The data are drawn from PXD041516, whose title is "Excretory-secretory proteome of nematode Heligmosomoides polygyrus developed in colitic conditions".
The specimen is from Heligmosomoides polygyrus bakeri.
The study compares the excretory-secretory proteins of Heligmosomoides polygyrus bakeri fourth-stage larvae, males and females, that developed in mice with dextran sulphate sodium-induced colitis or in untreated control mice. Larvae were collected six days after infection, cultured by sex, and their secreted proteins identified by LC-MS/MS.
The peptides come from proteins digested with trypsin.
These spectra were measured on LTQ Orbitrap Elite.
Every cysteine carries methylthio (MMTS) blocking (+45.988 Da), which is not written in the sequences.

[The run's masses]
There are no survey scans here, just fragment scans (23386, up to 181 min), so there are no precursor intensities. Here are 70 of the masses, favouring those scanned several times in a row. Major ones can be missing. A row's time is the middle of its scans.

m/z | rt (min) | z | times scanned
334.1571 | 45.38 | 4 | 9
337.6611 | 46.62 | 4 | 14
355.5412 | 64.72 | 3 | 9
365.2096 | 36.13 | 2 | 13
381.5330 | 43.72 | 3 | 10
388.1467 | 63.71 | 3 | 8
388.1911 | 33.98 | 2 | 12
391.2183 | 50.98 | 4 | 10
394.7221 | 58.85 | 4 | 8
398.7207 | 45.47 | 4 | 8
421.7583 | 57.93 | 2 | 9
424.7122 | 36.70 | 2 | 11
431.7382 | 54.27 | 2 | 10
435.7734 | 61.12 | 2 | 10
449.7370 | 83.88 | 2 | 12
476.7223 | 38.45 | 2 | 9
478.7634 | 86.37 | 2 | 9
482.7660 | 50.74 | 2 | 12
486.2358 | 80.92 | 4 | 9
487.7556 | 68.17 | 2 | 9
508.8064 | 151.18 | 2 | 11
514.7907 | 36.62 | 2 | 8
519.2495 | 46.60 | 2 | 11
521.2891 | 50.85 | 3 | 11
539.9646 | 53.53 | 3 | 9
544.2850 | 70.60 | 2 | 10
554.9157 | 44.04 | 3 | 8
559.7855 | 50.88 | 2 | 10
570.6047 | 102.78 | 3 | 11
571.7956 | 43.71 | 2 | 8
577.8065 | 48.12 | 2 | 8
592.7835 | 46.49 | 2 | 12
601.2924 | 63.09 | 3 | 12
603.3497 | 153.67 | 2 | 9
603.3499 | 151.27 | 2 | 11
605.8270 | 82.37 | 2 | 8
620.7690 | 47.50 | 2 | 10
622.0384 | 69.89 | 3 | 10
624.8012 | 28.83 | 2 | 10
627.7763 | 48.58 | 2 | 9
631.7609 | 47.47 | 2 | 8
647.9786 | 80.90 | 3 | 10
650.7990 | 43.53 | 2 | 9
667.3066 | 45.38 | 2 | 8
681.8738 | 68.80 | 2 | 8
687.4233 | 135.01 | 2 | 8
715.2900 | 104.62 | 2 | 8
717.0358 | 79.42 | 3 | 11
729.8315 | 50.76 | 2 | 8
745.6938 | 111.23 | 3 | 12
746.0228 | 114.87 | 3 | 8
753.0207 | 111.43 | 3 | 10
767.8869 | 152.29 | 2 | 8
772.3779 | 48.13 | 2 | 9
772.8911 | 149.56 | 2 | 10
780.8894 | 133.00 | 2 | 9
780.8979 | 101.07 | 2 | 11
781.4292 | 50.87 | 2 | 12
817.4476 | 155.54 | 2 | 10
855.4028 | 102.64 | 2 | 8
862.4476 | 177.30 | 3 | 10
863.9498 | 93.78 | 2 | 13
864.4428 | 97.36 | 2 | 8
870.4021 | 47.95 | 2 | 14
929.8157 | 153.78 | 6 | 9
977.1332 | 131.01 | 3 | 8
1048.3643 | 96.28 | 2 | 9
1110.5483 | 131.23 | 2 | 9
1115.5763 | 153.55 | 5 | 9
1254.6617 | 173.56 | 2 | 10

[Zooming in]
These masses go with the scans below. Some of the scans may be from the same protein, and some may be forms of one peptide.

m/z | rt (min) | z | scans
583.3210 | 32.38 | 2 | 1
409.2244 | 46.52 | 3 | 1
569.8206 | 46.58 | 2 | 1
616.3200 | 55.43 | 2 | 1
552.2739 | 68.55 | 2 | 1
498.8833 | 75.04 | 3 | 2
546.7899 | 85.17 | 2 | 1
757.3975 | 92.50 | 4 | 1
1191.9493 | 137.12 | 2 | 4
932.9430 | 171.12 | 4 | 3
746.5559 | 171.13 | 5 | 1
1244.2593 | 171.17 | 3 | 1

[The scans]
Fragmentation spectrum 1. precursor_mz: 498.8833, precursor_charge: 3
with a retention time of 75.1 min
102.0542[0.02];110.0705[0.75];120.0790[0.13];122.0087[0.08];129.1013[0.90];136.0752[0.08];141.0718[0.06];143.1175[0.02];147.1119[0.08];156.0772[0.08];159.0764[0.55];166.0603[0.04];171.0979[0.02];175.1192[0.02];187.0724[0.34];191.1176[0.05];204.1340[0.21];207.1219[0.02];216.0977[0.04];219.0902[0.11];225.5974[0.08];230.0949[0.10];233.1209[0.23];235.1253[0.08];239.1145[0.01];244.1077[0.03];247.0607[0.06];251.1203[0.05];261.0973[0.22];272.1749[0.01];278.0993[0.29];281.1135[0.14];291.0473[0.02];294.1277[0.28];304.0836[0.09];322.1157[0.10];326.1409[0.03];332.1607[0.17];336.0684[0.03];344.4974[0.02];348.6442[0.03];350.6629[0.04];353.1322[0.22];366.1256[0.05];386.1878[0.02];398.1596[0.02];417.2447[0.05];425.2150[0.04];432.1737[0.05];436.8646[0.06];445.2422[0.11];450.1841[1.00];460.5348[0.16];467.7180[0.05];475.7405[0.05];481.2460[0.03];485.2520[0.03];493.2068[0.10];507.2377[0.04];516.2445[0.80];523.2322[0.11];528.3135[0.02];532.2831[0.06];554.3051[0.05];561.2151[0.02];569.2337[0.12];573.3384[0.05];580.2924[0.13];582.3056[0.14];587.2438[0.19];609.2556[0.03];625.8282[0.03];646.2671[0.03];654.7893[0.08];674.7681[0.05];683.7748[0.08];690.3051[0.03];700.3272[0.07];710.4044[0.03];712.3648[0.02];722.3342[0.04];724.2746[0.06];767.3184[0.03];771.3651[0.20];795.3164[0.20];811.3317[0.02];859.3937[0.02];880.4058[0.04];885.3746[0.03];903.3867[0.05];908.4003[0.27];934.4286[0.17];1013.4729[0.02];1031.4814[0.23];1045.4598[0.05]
Ranking:
* DACKPYAIHPCGK	firm
Identified fragments: 450.18 (y4), 129.10 (y1-H2O), 516.24 (y9²⁺), 110.07 (immonium H), 159.08 (a2), 187.07 (b2), 278.10 (CK internal), 294.13 (y5²⁺), 908.40 (b8), 1031.48 (y9), 353.13 (y3), 204.13 (y2), 795.32 (b7), 771.37 (y7), 587.24 (y5), 934.43 (y8), 332.16 (PYA internal), 582.31 (PYAIH internal), 281.11 (b5²⁺), 580.29 (y10²⁺), 445.24 (PYAI internal), 523.23 (b9²⁺), 493.21 (p-NH3³⁺), 147.11 (y1), 654.79 (y11²⁺), 225.60 (y4²⁺), 136.08 (immonium Y), 700.33 (y6), 436.86 (y11³⁺), 724.27 (b6), 432.17 (y4-H2O), 467.72 (y8²⁺), 1045.46 (b9), 674.77 (b12²⁺), 880.41 (a8), 350.66 (y6²⁺), 336.07 (b3), 485.25 (YAIH internal), 690.31 (y12²⁺), 767.32 (a7), 386.19 (y7²⁺), 561.22 (b5), 398.16 (b7²⁺)

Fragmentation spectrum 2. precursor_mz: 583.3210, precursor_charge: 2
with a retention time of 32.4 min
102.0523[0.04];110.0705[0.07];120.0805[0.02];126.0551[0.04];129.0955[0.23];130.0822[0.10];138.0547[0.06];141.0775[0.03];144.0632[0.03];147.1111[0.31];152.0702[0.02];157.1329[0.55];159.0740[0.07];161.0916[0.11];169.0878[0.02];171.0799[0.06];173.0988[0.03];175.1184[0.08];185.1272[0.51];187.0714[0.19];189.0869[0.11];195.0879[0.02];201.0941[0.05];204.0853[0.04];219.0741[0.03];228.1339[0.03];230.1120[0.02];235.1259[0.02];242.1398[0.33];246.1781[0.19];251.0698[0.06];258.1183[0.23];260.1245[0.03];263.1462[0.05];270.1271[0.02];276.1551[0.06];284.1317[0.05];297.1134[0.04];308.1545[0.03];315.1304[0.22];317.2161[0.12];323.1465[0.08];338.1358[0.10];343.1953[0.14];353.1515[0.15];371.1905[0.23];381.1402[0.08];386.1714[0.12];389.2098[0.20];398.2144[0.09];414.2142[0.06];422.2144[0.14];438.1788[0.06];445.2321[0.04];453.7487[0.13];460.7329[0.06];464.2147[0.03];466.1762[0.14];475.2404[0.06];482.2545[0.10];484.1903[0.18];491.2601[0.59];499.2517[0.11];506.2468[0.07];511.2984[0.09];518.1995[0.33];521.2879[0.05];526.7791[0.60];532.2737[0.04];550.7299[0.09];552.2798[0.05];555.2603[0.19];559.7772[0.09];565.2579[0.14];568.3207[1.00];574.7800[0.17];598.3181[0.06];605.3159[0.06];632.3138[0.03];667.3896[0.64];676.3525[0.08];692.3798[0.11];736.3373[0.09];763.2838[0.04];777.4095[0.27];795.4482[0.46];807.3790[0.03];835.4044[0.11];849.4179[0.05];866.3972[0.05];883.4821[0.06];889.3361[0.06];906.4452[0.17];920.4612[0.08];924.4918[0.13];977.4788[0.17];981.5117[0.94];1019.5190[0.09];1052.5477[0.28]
Ranking:
* LAGEQVGGHAVK	firm
Identified fragments: 568.32 (y6), 981.51 (y10), 667.39 (y7), 526.78 (y11²⁺), 491.26 (y10²⁺), 157.13 (a2), 185.13 (b2), 795.45 (y8), 147.11 (y1), 1052.55 (y11), 371.19 (b4), 315.13 (GEQ internal), 246.18 (y2), 187.07 (GE internal), 343.20 (a4), 453.75 (y9-H2O²⁺), 924.49 (y9), 317.22 (y3), 499.25 (b5), 482.25 (y10-H2O²⁺), 1019.52 (b11), 511.30 (y5), 920.46 (b10), 323.15 (GGHA internal), 110.07 (immonium H), 598.32 (b6), 276.16 (y6-NH3²⁺), 460.73 (b10²⁺), 849.42 (b9), 228.13 (QV internal), 195.09 (GH internal)

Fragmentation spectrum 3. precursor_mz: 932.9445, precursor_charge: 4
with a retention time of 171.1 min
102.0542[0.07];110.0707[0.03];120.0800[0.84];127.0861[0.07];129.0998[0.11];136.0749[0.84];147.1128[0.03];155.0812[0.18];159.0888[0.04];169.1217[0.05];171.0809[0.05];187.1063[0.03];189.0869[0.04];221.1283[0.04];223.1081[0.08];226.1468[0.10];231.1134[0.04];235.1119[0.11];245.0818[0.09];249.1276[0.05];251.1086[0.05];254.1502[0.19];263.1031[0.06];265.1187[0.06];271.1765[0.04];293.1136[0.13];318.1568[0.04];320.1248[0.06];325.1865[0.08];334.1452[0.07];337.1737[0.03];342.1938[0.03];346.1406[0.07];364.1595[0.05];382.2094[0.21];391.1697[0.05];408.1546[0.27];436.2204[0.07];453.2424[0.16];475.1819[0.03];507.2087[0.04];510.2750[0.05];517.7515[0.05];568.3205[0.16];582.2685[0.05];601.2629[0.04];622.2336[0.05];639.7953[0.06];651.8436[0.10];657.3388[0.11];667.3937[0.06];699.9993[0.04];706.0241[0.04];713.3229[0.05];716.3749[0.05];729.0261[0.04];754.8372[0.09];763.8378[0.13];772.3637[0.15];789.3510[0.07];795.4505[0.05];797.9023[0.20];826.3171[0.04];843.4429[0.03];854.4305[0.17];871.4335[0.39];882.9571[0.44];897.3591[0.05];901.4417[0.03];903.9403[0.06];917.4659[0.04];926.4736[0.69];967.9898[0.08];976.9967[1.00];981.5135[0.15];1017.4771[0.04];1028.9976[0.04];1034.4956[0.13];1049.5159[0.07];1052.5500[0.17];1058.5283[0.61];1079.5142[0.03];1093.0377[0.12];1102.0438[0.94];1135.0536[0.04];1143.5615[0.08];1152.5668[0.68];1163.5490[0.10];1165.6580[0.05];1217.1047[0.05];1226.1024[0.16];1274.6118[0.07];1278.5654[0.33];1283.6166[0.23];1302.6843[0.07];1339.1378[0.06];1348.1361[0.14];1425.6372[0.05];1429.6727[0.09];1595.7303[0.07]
Compared with scan 2, the neutral mass is about 2563.12 Da heavier. The peaks in common include scan 2's y1, y6, y7, y8, y10 and y11.
Ranking:
* GPVQAGFDVYEDFTSYTSGIYEHLAGEQVGGHAVK	fair
* PGVQAGFDVYEDFTSYTSGIYEHLAGEQVGGHAVK	speculative
These differ by one swap of neighbours.
Identified fragments for the leading candidate: 977.00 (y19²⁺), 1102.04 (y21²⁺), 120.08 (immonium F), 136.07 (immonium Y), 926.47 (y18²⁺), 1152.57 (y22²⁺), 1058.53 (y20²⁺), 882.96 (y17²⁺), 871.43 (b9), 1278.57 (b12), 1283.62 (y24²⁺), 382.21 (b4), 797.90 (y15²⁺), 254.15 (b3), 155.08 (b2), 1052.55 (y11), 453.24 (b5), 568.32 (y6), 1226.10 (y23²⁺), 981.51 (y10), 772.36 (b8), 1348.14 (y25²⁺), 1034.50 (b10), 293.11 (YE internal), 1093.04 (y21-H2O²⁺), 657.34 (b7), 651.84 (y13²⁺), 1163.55 (b11), 1429.67 (y26²⁺), 325.19 (PVQ internal), 1143.56 (y22-H2O²⁺), 967.99 (y19-H2O²⁺), 127.09 (a2), 102.05 (immonium E), 1049.52 (y20-H2O²⁺), 1274.61 (y24-H2O²⁺), 436.22 (b5-NH3), 1302.68 (y13), 265.12 (YT internal), 263.10 (FD internal), 667.39 (y7), 320.12 (GFD internal), 1339.14 (y25-H2O²⁺), 1425.64 (b13), 716.37 (y14²⁺), 795.45 (y8), 1217.10 (y23-H2O²⁺), 917.47 (y18-H2O²⁺), 706.02 (y20³⁺), 189.09 (TS internal), 1017.48 (b10-NH3), 507.21 (DVYE internal), 147.11 (y1), 843.44 (a9), 110.07 (immonium H)

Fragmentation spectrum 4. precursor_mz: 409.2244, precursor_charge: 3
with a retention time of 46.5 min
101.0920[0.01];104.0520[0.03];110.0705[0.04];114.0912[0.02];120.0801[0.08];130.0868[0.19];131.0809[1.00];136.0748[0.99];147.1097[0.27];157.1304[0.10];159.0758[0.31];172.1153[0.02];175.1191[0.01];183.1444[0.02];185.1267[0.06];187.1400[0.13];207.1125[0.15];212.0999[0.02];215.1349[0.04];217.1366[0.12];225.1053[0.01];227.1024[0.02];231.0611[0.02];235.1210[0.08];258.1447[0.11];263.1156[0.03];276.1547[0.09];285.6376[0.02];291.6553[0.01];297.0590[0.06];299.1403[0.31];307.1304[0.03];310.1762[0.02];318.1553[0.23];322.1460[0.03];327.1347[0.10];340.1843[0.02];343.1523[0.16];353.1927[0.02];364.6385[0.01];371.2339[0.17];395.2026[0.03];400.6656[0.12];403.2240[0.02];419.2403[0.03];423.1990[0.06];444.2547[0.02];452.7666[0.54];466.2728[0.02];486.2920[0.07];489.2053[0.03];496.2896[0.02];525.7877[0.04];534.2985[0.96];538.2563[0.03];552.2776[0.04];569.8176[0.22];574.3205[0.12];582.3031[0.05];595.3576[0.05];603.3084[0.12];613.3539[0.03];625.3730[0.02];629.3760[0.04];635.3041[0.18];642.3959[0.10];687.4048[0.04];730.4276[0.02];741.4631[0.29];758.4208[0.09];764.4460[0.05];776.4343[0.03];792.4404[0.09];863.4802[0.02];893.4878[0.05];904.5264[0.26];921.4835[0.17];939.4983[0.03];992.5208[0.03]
Ranking:
* SAYYVRPIEK	firm
Identified fragments: 131.08 (a2), 136.07 (immonium Y), 534.30 (y8²⁺), 452.77 (y7²⁺), 159.08 (b2), 299.14 (YY-CO internal), 741.46 (y6), 904.53 (y7), 569.82 (y9²⁺), 130.09 (y1-NH3), 371.23 (y6²⁺), 258.14 (y2-H2O), 642.40 (y5), 327.13 (YY internal), 276.15 (y2), 486.29 (y4), 582.30 (YYVR internal), 525.79 (y8-NH3²⁺), 419.24 (YVR internal), 340.18 (PIE internal), 403.22 (p-H2O³⁺), 444.25 (y7-NH3²⁺), 625.37 (y5-NH3), 496.29 (RPIE internal)

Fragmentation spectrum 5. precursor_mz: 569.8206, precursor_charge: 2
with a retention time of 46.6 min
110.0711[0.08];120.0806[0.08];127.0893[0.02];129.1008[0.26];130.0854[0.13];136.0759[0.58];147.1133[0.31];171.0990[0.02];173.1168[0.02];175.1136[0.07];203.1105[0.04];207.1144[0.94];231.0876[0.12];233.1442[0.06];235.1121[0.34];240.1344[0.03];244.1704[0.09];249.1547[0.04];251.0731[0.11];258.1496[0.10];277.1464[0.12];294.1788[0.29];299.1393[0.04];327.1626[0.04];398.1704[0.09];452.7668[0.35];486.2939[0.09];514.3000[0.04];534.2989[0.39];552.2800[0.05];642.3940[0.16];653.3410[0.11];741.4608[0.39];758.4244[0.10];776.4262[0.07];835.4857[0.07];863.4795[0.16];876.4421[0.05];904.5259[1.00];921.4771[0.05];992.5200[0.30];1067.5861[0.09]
Against scan 4, this peptide measures about 87.02 Da lighter. The peaks in common include scan 4's y4, y5, y6, y7, y7²⁺ and y8²⁺.
Ranking:
* AYYVRPIEK	good
Identified fragments: 904.53 (y7), 207.11 (a2), 136.08 (immonium Y), 534.30 (y8²⁺), 741.46 (y6), 452.77 (y7²⁺), 147.11 (y1), 992.52 (b8), 129.10 (y1-H2O), 642.39 (y5), 863.48 (b7), 130.09 (y1-NH3), 653.34 (b5), 486.29 (y4), 1067.59 (y8), 398.17 (b3), 835.49 (a7)

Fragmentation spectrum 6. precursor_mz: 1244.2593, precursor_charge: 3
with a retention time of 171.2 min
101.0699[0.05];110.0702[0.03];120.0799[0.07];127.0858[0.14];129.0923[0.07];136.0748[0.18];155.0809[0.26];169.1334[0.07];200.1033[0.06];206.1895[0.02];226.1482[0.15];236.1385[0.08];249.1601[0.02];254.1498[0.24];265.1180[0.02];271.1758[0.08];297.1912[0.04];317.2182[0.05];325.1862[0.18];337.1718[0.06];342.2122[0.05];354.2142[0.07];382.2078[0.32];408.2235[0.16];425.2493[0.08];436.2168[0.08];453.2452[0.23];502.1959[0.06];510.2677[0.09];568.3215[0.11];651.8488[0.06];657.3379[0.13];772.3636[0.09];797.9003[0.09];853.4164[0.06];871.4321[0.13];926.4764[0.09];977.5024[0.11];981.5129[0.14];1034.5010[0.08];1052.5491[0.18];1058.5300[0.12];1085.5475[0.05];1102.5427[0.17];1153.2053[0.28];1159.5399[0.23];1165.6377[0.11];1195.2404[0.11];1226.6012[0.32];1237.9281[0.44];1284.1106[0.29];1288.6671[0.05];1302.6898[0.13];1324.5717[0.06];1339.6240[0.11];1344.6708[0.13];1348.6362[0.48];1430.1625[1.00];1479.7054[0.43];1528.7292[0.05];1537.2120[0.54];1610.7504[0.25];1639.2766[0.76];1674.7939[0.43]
Ranking:
* GPVQAGFDVYEDFTSYTSGIYEHLAGEQVGGHAVK picked at isotope +2	firm
Identified fragments: 1237.93 (p-NH3³⁺), 382.21 (b4), 155.08 (b2), 254.15 (b3), 453.25 (b5), 325.19 (PVQ internal), 136.07 (immonium Y), 1052.55 (y11), 981.51 (y10), 127.09 (a2), 657.34 (b7), 1302.69 (y13), 871.43 (b9), 1058.53 (y20²⁺), 1165.64 (y12), 568.32 (y6), 1339.62 (y25-NH3²⁺), 797.90 (y15²⁺), 772.36 (b8), 510.27 (b6), 926.48 (y18²⁺), 436.22 (b5-NH3), 1034.50 (b10), 236.14 (b3-H2O), 425.25 (a5), 354.21 (a4), 120.08 (immonium F), 853.42 (b9-H2O), 651.85 (y13²⁺), 101.07 (immonium Q), 317.22 (y3), 110.07 (immonium H)

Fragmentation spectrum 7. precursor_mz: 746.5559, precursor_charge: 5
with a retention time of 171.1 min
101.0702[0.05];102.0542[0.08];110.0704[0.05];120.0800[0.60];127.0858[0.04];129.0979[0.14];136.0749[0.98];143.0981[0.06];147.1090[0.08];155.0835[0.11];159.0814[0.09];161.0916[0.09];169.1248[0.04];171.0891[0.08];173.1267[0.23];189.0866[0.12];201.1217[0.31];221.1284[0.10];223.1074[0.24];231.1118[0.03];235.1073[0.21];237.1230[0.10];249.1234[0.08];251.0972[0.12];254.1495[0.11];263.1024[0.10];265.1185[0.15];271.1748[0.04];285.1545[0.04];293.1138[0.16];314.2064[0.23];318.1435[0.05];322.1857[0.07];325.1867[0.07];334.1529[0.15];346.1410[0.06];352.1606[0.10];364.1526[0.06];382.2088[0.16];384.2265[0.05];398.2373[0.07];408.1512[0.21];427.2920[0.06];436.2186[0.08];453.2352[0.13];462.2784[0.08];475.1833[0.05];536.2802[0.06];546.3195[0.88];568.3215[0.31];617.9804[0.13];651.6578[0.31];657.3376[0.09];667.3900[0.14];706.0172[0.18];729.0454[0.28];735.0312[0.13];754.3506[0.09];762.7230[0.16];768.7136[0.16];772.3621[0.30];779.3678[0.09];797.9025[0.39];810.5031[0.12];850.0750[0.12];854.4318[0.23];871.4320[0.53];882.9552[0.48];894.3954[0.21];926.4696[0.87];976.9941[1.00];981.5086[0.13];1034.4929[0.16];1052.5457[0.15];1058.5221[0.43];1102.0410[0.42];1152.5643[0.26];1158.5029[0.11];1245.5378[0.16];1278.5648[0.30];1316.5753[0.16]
Against scan 2, this peptide measures about 2563.12 Da heavier. The peaks in common include that scan's y6, y7, y10 and y11.
Ranking:
* GPVQAGFDVYEDFTSYTSGIYEHLAGEQVGGHAVK	firm
Identified fragments: 976.99 (y19²⁺), 136.07 (immonium Y), 926.47 (y18²⁺), 120.08 (immonium F), 871.43 (b9), 882.96 (y17²⁺), 1058.52 (y20²⁺), 1102.04 (y21²⁺), 797.90 (y15²⁺), 568.32 (y6), 651.66 (y19³⁺), 772.36 (b8), 1278.56 (b12), 1152.56 (y22²⁺), 235.11 (FD-CO internal), 706.02 (y20³⁺), 382.21 (b4), 768.71 (y22³⁺), 1034.49 (b10), 293.11 (YE internal), 1052.55 (y11), 265.12 (YT internal), 667.39 (y7), 617.98 (y18³⁺), 981.51 (y10), 735.03 (y21³⁺), 189.09 (TS internal), 155.08 (b2), 254.15 (b3), 237.12 (YT-CO internal), 263.10 (FD internal), 221.13 (FT-CO internal), 161.09 (TS-CO internal), 657.34 (b7), 754.35 (b8-H2O), 436.22 (b5-NH3), 102.05 (immonium E), 249.12 (FT internal), 325.19 (PVQ internal), 322.19 (HLA internal), 364.15 (DFT internal), 346.14 (DFT-H2O internal), 101.07 (immonium Q), 110.07 (immonium H), 127.09 (a2), 285.15 (QVG internal), 231.11 (FT-H2O internal)

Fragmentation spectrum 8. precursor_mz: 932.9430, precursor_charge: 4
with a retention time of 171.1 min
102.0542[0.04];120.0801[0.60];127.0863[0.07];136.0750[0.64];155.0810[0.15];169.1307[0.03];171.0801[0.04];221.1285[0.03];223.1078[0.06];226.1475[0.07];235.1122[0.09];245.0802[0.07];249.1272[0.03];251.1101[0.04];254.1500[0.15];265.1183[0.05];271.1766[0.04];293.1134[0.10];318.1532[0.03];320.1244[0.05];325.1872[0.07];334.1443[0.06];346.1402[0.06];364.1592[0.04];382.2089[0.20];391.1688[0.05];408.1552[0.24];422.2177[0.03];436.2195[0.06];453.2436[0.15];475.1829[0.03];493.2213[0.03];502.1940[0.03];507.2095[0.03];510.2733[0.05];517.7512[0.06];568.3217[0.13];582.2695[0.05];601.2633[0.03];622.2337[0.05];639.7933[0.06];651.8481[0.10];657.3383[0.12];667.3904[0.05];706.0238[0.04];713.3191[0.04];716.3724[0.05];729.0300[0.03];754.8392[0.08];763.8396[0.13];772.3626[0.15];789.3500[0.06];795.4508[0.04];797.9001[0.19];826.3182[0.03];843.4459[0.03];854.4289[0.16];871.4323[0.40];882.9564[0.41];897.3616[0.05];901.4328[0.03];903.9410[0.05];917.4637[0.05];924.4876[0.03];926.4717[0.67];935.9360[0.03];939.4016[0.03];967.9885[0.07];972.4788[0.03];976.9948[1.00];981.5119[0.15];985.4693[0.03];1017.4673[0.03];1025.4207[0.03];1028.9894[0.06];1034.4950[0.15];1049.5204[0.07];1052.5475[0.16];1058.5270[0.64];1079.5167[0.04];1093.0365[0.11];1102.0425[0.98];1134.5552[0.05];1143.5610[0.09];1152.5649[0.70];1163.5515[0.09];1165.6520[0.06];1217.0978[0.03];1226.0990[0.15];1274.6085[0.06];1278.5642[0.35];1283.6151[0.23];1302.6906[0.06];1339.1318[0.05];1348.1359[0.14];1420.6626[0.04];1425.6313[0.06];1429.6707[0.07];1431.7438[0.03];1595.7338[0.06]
Same neutral mass as scan 7, at another charge and at about the same time. The peaks in common include that scan's y15²⁺, y17²⁺, y18²⁺, y19²⁺, y20²⁺, y20³⁺, y21²⁺ and y22²⁺.
Ranking:
* GPVQAGFDVYEDFTSYTSGIYEHLAGEQVGGHAVK	tentative
* PGVQAGFDVYEDFTSYTSGIYEHLAGEQVGGHAVK	speculative
These differ by one swap of neighbours.
Identified fragments for the leading candidate: 976.99 (y19²⁺), 1102.04 (y21²⁺), 1152.56 (y22²⁺), 926.47 (y18²⁺), 1058.53 (y20²⁺), 136.08 (immonium Y), 120.08 (immonium F), 882.96 (y17²⁺), 871.43 (b9), 1278.56 (b12), 1283.62 (y24²⁺), 382.21 (b4), 797.90 (y15²⁺), 1052.55 (y11), 155.08 (b2), 981.51 (y10), 1034.50 (b10), 772.36 (b8), 453.24 (b5), 254.15 (b3), 1226.10 (y23²⁺), 1348.14 (y25²⁺), 568.32 (y6), 657.34 (b7), 1093.04 (y21-H2O²⁺), 293.11 (YE internal), 651.85 (y13²⁺), 1143.56 (y22-H2O²⁺), 1163.55 (b11), 1429.67 (y26²⁺), 325.19 (PVQ internal), 967.99 (y19-H2O²⁺), 1049.52 (y20-H2O²⁺), 127.09 (a2), 1302.69 (y13), 1274.61 (y24-H2O²⁺), 436.22 (b5-NH3), 1425.63 (b13), 265.12 (YT internal), 320.12 (GFD internal), 510.27 (b6), 667.39 (y7), 716.37 (y14²⁺), 917.46 (y18-H2O²⁺), 102.05 (immonium E), 795.45 (y8), 1420.66 (y26-H2O²⁺), 706.02 (y20³⁺), 507.21 (DVYE internal), 924.49 (y9), 1217.10 (y23-H2O²⁺), 1017.47 (b10-NH3), 1431.74 (y14)

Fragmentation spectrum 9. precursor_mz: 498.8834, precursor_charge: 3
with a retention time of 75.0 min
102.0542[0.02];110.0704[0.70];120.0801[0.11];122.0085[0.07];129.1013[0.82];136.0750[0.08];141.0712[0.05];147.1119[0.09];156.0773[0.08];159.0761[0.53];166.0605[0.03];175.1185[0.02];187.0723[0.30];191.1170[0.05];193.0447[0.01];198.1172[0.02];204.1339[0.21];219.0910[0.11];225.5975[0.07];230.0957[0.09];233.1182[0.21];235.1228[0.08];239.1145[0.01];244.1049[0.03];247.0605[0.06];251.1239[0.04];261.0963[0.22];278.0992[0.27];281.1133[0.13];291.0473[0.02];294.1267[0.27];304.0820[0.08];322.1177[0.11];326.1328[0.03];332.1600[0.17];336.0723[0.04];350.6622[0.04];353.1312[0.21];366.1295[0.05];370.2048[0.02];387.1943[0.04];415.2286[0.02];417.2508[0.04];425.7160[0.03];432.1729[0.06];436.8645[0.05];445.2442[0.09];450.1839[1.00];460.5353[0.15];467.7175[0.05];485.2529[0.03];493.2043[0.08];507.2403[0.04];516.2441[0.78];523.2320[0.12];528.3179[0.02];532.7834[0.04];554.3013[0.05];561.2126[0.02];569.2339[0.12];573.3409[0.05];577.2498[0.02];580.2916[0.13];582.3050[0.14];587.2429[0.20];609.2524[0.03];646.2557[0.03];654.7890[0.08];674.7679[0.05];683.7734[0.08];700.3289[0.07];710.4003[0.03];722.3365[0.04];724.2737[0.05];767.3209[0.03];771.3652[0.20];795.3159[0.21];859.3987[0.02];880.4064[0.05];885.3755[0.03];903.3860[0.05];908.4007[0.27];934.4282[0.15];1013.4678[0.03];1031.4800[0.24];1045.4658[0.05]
The same precursor as scan 1 and at about the same time. The peaks in common include scan 1's y7, y8, y8²⁺, y9, y9²⁺, y10²⁺, y11²⁺ and y11³⁺.
Ranking:
* DACKPYAIHPCGK	firm
Identified fragments: 450.18 (y4), 129.10 (y1-H2O), 516.24 (y9²⁺), 110.07 (immonium H), 159.08 (a2), 187.07 (b2), 278.10 (CK internal), 294.13 (y5²⁺), 908.40 (b8), 1031.48 (y9), 353.13 (y3), 204.13 (y2), 795.32 (b7), 771.37 (y7), 587.24 (y5), 332.16 (PYA internal), 934.43 (y8), 582.31 (PYAIH internal), 281.11 (b5²⁺), 580.29 (y10²⁺), 523.23 (b9²⁺), 445.24 (PYAI internal), 147.11 (y1), 493.20 (p-NH3³⁺), 654.79 (y11²⁺), 136.08 (immonium Y), 225.60 (y4²⁺), 700.33 (y6), 432.17 (y4-H2O), 724.27 (b6), 436.86 (y11³⁺), 467.72 (y8²⁺), 880.41 (a8), 1045.47 (b9), 674.77 (b12²⁺), 387.19 (y10³⁺), 336.07 (b3), 350.66 (y6²⁺), 646.26 (b11²⁺), 767.32 (a7), 485.25 (YAIH internal), 561.21 (b5)

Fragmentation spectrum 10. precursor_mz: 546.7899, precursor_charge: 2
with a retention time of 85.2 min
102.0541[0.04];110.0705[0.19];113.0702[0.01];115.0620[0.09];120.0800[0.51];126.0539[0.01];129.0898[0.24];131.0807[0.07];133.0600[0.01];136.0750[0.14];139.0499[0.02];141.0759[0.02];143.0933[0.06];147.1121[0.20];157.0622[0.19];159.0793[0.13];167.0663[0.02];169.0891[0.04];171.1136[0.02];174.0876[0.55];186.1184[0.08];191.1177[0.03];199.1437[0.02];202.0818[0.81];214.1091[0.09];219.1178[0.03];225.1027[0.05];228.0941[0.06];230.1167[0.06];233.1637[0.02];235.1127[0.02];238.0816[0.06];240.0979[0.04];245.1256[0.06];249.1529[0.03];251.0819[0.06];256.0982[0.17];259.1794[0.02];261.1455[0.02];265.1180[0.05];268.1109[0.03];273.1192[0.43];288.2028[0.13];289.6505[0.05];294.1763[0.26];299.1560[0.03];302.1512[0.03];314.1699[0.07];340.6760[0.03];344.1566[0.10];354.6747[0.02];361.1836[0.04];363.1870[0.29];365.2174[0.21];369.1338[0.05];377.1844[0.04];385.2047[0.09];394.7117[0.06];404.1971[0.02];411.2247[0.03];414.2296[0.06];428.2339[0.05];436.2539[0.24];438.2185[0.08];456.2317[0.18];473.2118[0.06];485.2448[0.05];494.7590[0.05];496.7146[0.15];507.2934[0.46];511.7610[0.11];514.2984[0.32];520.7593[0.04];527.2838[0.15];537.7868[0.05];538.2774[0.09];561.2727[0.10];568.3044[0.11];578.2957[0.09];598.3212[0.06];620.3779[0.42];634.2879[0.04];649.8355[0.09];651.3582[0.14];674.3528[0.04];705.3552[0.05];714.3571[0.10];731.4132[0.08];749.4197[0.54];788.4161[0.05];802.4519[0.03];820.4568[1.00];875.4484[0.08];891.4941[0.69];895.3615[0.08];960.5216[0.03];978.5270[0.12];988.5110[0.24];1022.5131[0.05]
Ranking:
* NSAAEIAAAFK	firm
Identified fragments: 820.46 (y8), 202.08 (b2), 891.49 (y9), 174.09 (a2), 749.42 (y7), 120.08 (immonium F), 507.29 (y5), 273.12 (b3), 620.38 (y6), 436.25 (y4), 365.22 (y3), 147.11 (y1), 978.53 (y10), 344.16 (b4), 538.28 (p-NH3²⁺), 731.41 (y7-H2O), 314.17 (AEI internal), 245.13 (a3), 537.79 (p-H2O²⁺), 102.05 (immonium E), 802.45 (y8-H2O), 960.52 (y10-H2O)

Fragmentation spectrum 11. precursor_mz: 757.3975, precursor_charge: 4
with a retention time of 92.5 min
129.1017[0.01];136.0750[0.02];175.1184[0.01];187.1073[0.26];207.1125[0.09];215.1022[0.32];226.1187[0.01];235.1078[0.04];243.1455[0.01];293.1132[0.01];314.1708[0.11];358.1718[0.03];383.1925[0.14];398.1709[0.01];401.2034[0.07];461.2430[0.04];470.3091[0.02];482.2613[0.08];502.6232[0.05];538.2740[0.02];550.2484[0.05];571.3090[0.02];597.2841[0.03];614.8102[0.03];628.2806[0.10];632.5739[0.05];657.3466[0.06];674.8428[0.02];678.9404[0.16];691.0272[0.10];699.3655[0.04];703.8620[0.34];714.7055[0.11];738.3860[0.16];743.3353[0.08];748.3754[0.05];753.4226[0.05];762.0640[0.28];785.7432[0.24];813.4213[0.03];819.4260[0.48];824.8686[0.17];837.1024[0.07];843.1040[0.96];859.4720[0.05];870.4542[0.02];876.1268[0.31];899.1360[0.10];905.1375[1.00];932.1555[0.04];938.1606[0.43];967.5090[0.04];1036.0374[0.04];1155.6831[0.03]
Ranking:
* DVVSVATAAAAHSEPDVVSERPRPDVVPR	firm
Identified fragments: 905.14 (y26³⁺), 843.10 (y24³⁺), 819.43 (y23³⁺), 938.16 (y27³⁺), 215.10 (b2), 876.13 (y25³⁺), 762.06 (y21³⁺), 187.11 (a2), 785.74 (y22³⁺), 738.39 (y20³⁺), 383.19 (b4-H2O), 714.71 (y19³⁺), 314.17 (b3), 691.03 (y18³⁺), 482.26 (b5-H2O), 401.20 (b4), 859.47 (y15²⁺), 502.62 (y13³⁺), 1036.04 (y18²⁺), 967.51 (y17²⁺), 470.31 (y4), 571.31 (b6), 175.12 (y1)

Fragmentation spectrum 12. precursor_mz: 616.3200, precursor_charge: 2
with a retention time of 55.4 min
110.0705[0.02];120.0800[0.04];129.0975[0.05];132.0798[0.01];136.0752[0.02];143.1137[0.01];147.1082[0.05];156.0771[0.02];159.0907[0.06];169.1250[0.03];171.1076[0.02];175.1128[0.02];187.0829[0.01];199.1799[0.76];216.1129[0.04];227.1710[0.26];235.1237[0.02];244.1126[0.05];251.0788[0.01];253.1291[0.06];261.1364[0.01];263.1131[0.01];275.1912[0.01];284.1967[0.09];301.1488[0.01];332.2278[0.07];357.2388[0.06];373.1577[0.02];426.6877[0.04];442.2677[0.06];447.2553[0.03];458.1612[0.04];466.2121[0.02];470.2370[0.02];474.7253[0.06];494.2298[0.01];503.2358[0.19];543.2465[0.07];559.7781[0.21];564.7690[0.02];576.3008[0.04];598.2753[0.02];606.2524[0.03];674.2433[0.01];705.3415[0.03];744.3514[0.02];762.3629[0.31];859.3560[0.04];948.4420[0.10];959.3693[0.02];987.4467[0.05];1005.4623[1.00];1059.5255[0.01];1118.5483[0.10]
Ranking:
* IIGWGEEDGKK	firm
Identified fragments: 1005.46 (y9), 199.18 (a2), 762.36 (y7), 559.78 (y10²⁺), 503.24 (y9²⁺), 948.44 (y8), 1118.55 (y10), 284.20 (b3), 332.23 (y3), 159.09 (immonium W), 474.73 (y8²⁺), 987.45 (y9-H2O), 576.30 (y5), 705.34 (y6), 447.26 (y4), 466.21 (y8-NH3²⁺), 744.35 (y7-H2O), 494.23 (y9-H2O²⁺), 301.15 (DGK internal)

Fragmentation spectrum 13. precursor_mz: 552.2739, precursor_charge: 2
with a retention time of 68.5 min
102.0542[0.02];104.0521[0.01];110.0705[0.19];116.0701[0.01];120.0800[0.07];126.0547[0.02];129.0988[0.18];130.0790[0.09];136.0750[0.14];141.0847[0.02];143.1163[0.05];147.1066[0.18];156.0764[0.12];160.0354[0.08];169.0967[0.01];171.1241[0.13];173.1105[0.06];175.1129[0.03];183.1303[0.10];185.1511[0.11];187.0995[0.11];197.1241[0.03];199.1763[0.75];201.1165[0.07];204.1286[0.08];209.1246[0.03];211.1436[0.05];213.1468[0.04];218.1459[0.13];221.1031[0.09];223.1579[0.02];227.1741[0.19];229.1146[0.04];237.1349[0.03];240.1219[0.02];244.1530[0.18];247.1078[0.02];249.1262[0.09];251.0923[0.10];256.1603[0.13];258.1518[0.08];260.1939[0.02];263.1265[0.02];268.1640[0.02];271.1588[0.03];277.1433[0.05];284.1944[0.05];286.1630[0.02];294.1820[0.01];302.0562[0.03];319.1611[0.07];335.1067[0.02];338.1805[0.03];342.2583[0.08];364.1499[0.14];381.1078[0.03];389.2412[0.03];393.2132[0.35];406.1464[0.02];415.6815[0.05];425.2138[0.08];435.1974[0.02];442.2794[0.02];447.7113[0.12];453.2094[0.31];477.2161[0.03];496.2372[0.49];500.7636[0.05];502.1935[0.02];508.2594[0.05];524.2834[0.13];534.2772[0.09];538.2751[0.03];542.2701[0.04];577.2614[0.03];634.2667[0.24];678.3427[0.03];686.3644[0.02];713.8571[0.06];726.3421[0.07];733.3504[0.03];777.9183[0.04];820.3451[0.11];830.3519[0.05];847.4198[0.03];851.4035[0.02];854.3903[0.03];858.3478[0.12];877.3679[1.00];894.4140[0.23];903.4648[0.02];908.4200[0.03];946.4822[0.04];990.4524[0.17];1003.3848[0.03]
Relative to scan 12, the neutral mass is about 128.09 Da lighter. The peaks in common include scan 12's b3. Shifted by that mass: that scan's y4 to 319.16 (y3 here), y7 to 634.27 (y6 here), y8 to 820.35 (y7 here), y9 to 877.37 (y8 here), y10 to 990.45 (y9 here).
Ranking:
* IIGWGEEDGK	good
Identified fragments: 877.37 (y8), 634.27 (y6), 227.17 (b2), 990.45 (y9), 820.35 (y7), 319.16 (y3), 284.19 (b3), 102.05 (immonium E), 502.19 (WGEE internal)

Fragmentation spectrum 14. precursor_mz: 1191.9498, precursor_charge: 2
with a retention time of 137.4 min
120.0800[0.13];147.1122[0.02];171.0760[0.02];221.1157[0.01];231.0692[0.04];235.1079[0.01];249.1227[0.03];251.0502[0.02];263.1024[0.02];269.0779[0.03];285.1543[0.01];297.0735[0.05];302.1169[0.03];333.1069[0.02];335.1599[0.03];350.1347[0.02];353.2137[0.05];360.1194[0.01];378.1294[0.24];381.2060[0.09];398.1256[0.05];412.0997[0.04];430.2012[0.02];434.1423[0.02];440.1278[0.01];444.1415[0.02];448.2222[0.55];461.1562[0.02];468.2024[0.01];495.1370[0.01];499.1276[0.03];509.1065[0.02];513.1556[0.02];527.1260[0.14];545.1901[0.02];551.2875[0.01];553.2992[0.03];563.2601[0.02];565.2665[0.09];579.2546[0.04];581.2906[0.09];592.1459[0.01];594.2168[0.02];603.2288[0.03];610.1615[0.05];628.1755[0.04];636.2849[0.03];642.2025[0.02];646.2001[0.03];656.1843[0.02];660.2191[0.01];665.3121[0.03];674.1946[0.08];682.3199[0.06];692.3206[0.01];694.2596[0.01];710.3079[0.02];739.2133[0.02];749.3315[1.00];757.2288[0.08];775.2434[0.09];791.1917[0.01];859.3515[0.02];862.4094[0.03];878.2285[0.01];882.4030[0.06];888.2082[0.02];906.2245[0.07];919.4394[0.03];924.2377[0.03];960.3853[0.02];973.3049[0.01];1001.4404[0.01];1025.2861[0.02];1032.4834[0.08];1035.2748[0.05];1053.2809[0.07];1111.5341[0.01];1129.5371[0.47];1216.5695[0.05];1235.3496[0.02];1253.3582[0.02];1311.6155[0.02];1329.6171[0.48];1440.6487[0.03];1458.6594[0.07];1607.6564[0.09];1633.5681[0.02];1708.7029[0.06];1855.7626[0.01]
Ranking: no peptide assigned

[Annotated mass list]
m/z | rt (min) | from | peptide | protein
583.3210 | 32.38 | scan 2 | LAGEQVGGHAVK | Pept_C1 domain-containing protein (A0A183FV18)
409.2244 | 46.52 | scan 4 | SAYYVRPIEK | Pept_C1 domain-containing protein (A0A183FV18)
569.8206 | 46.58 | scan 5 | AYYVRPIEK | Pept_C1 domain-containing protein (A0A183FV18)
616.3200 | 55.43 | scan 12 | IIGWGEEDGKK | Pept_C1 domain-containing protein (A0A183FV18)
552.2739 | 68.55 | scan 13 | IIGWGEEDGK | Pept_C1 domain-containing protein (A0A183FV18)
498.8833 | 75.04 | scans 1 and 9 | DACKPYAIHPCGK | Pept_C1 domain-containing protein (A0A183FV18)
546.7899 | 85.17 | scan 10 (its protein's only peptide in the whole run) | NSAAEIAAAFK | ABC transporter substrate-binding protein (A0A183F2Z7) (rests on one peptide)
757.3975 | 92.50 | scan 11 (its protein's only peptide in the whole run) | DVVSVATAAAAHSEPDVVSERPRPDVVPR | Coatomer subunit beta' (A0A183FJ24) (rests on one peptide)
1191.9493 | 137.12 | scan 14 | unknown | -
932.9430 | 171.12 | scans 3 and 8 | GPVQAGFDVYEDFTSYTSGIYEHLAGEQVGGHAVK (uncertain) | Pept_C1 domain-containing protein (A0A183FV18), if the peptide is right
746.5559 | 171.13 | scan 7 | GPVQAGFDVYEDFTSYTSGIYEHLAGEQVGGHAVK | Pept_C1 domain-containing protein (A0A183FV18)
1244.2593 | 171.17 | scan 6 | GPVQAGFDVYEDFTSYTSGIYEHLAGEQVGGHAVK picked at isotope +2 | Pept_C1 domain-containing protein (A0A183FV18)

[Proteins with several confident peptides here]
- Scans 1, 2, 4, 5, 6, 7, 9, 12 and 13: 7 peptides of Pept_C1 domain-containing protein (HPBE_LOCUS12102, A0A183FV18). These scans cover residues 2-14, 55-64 and 74-119 of its 160 residues. Scans 3 and 8 may belong here too.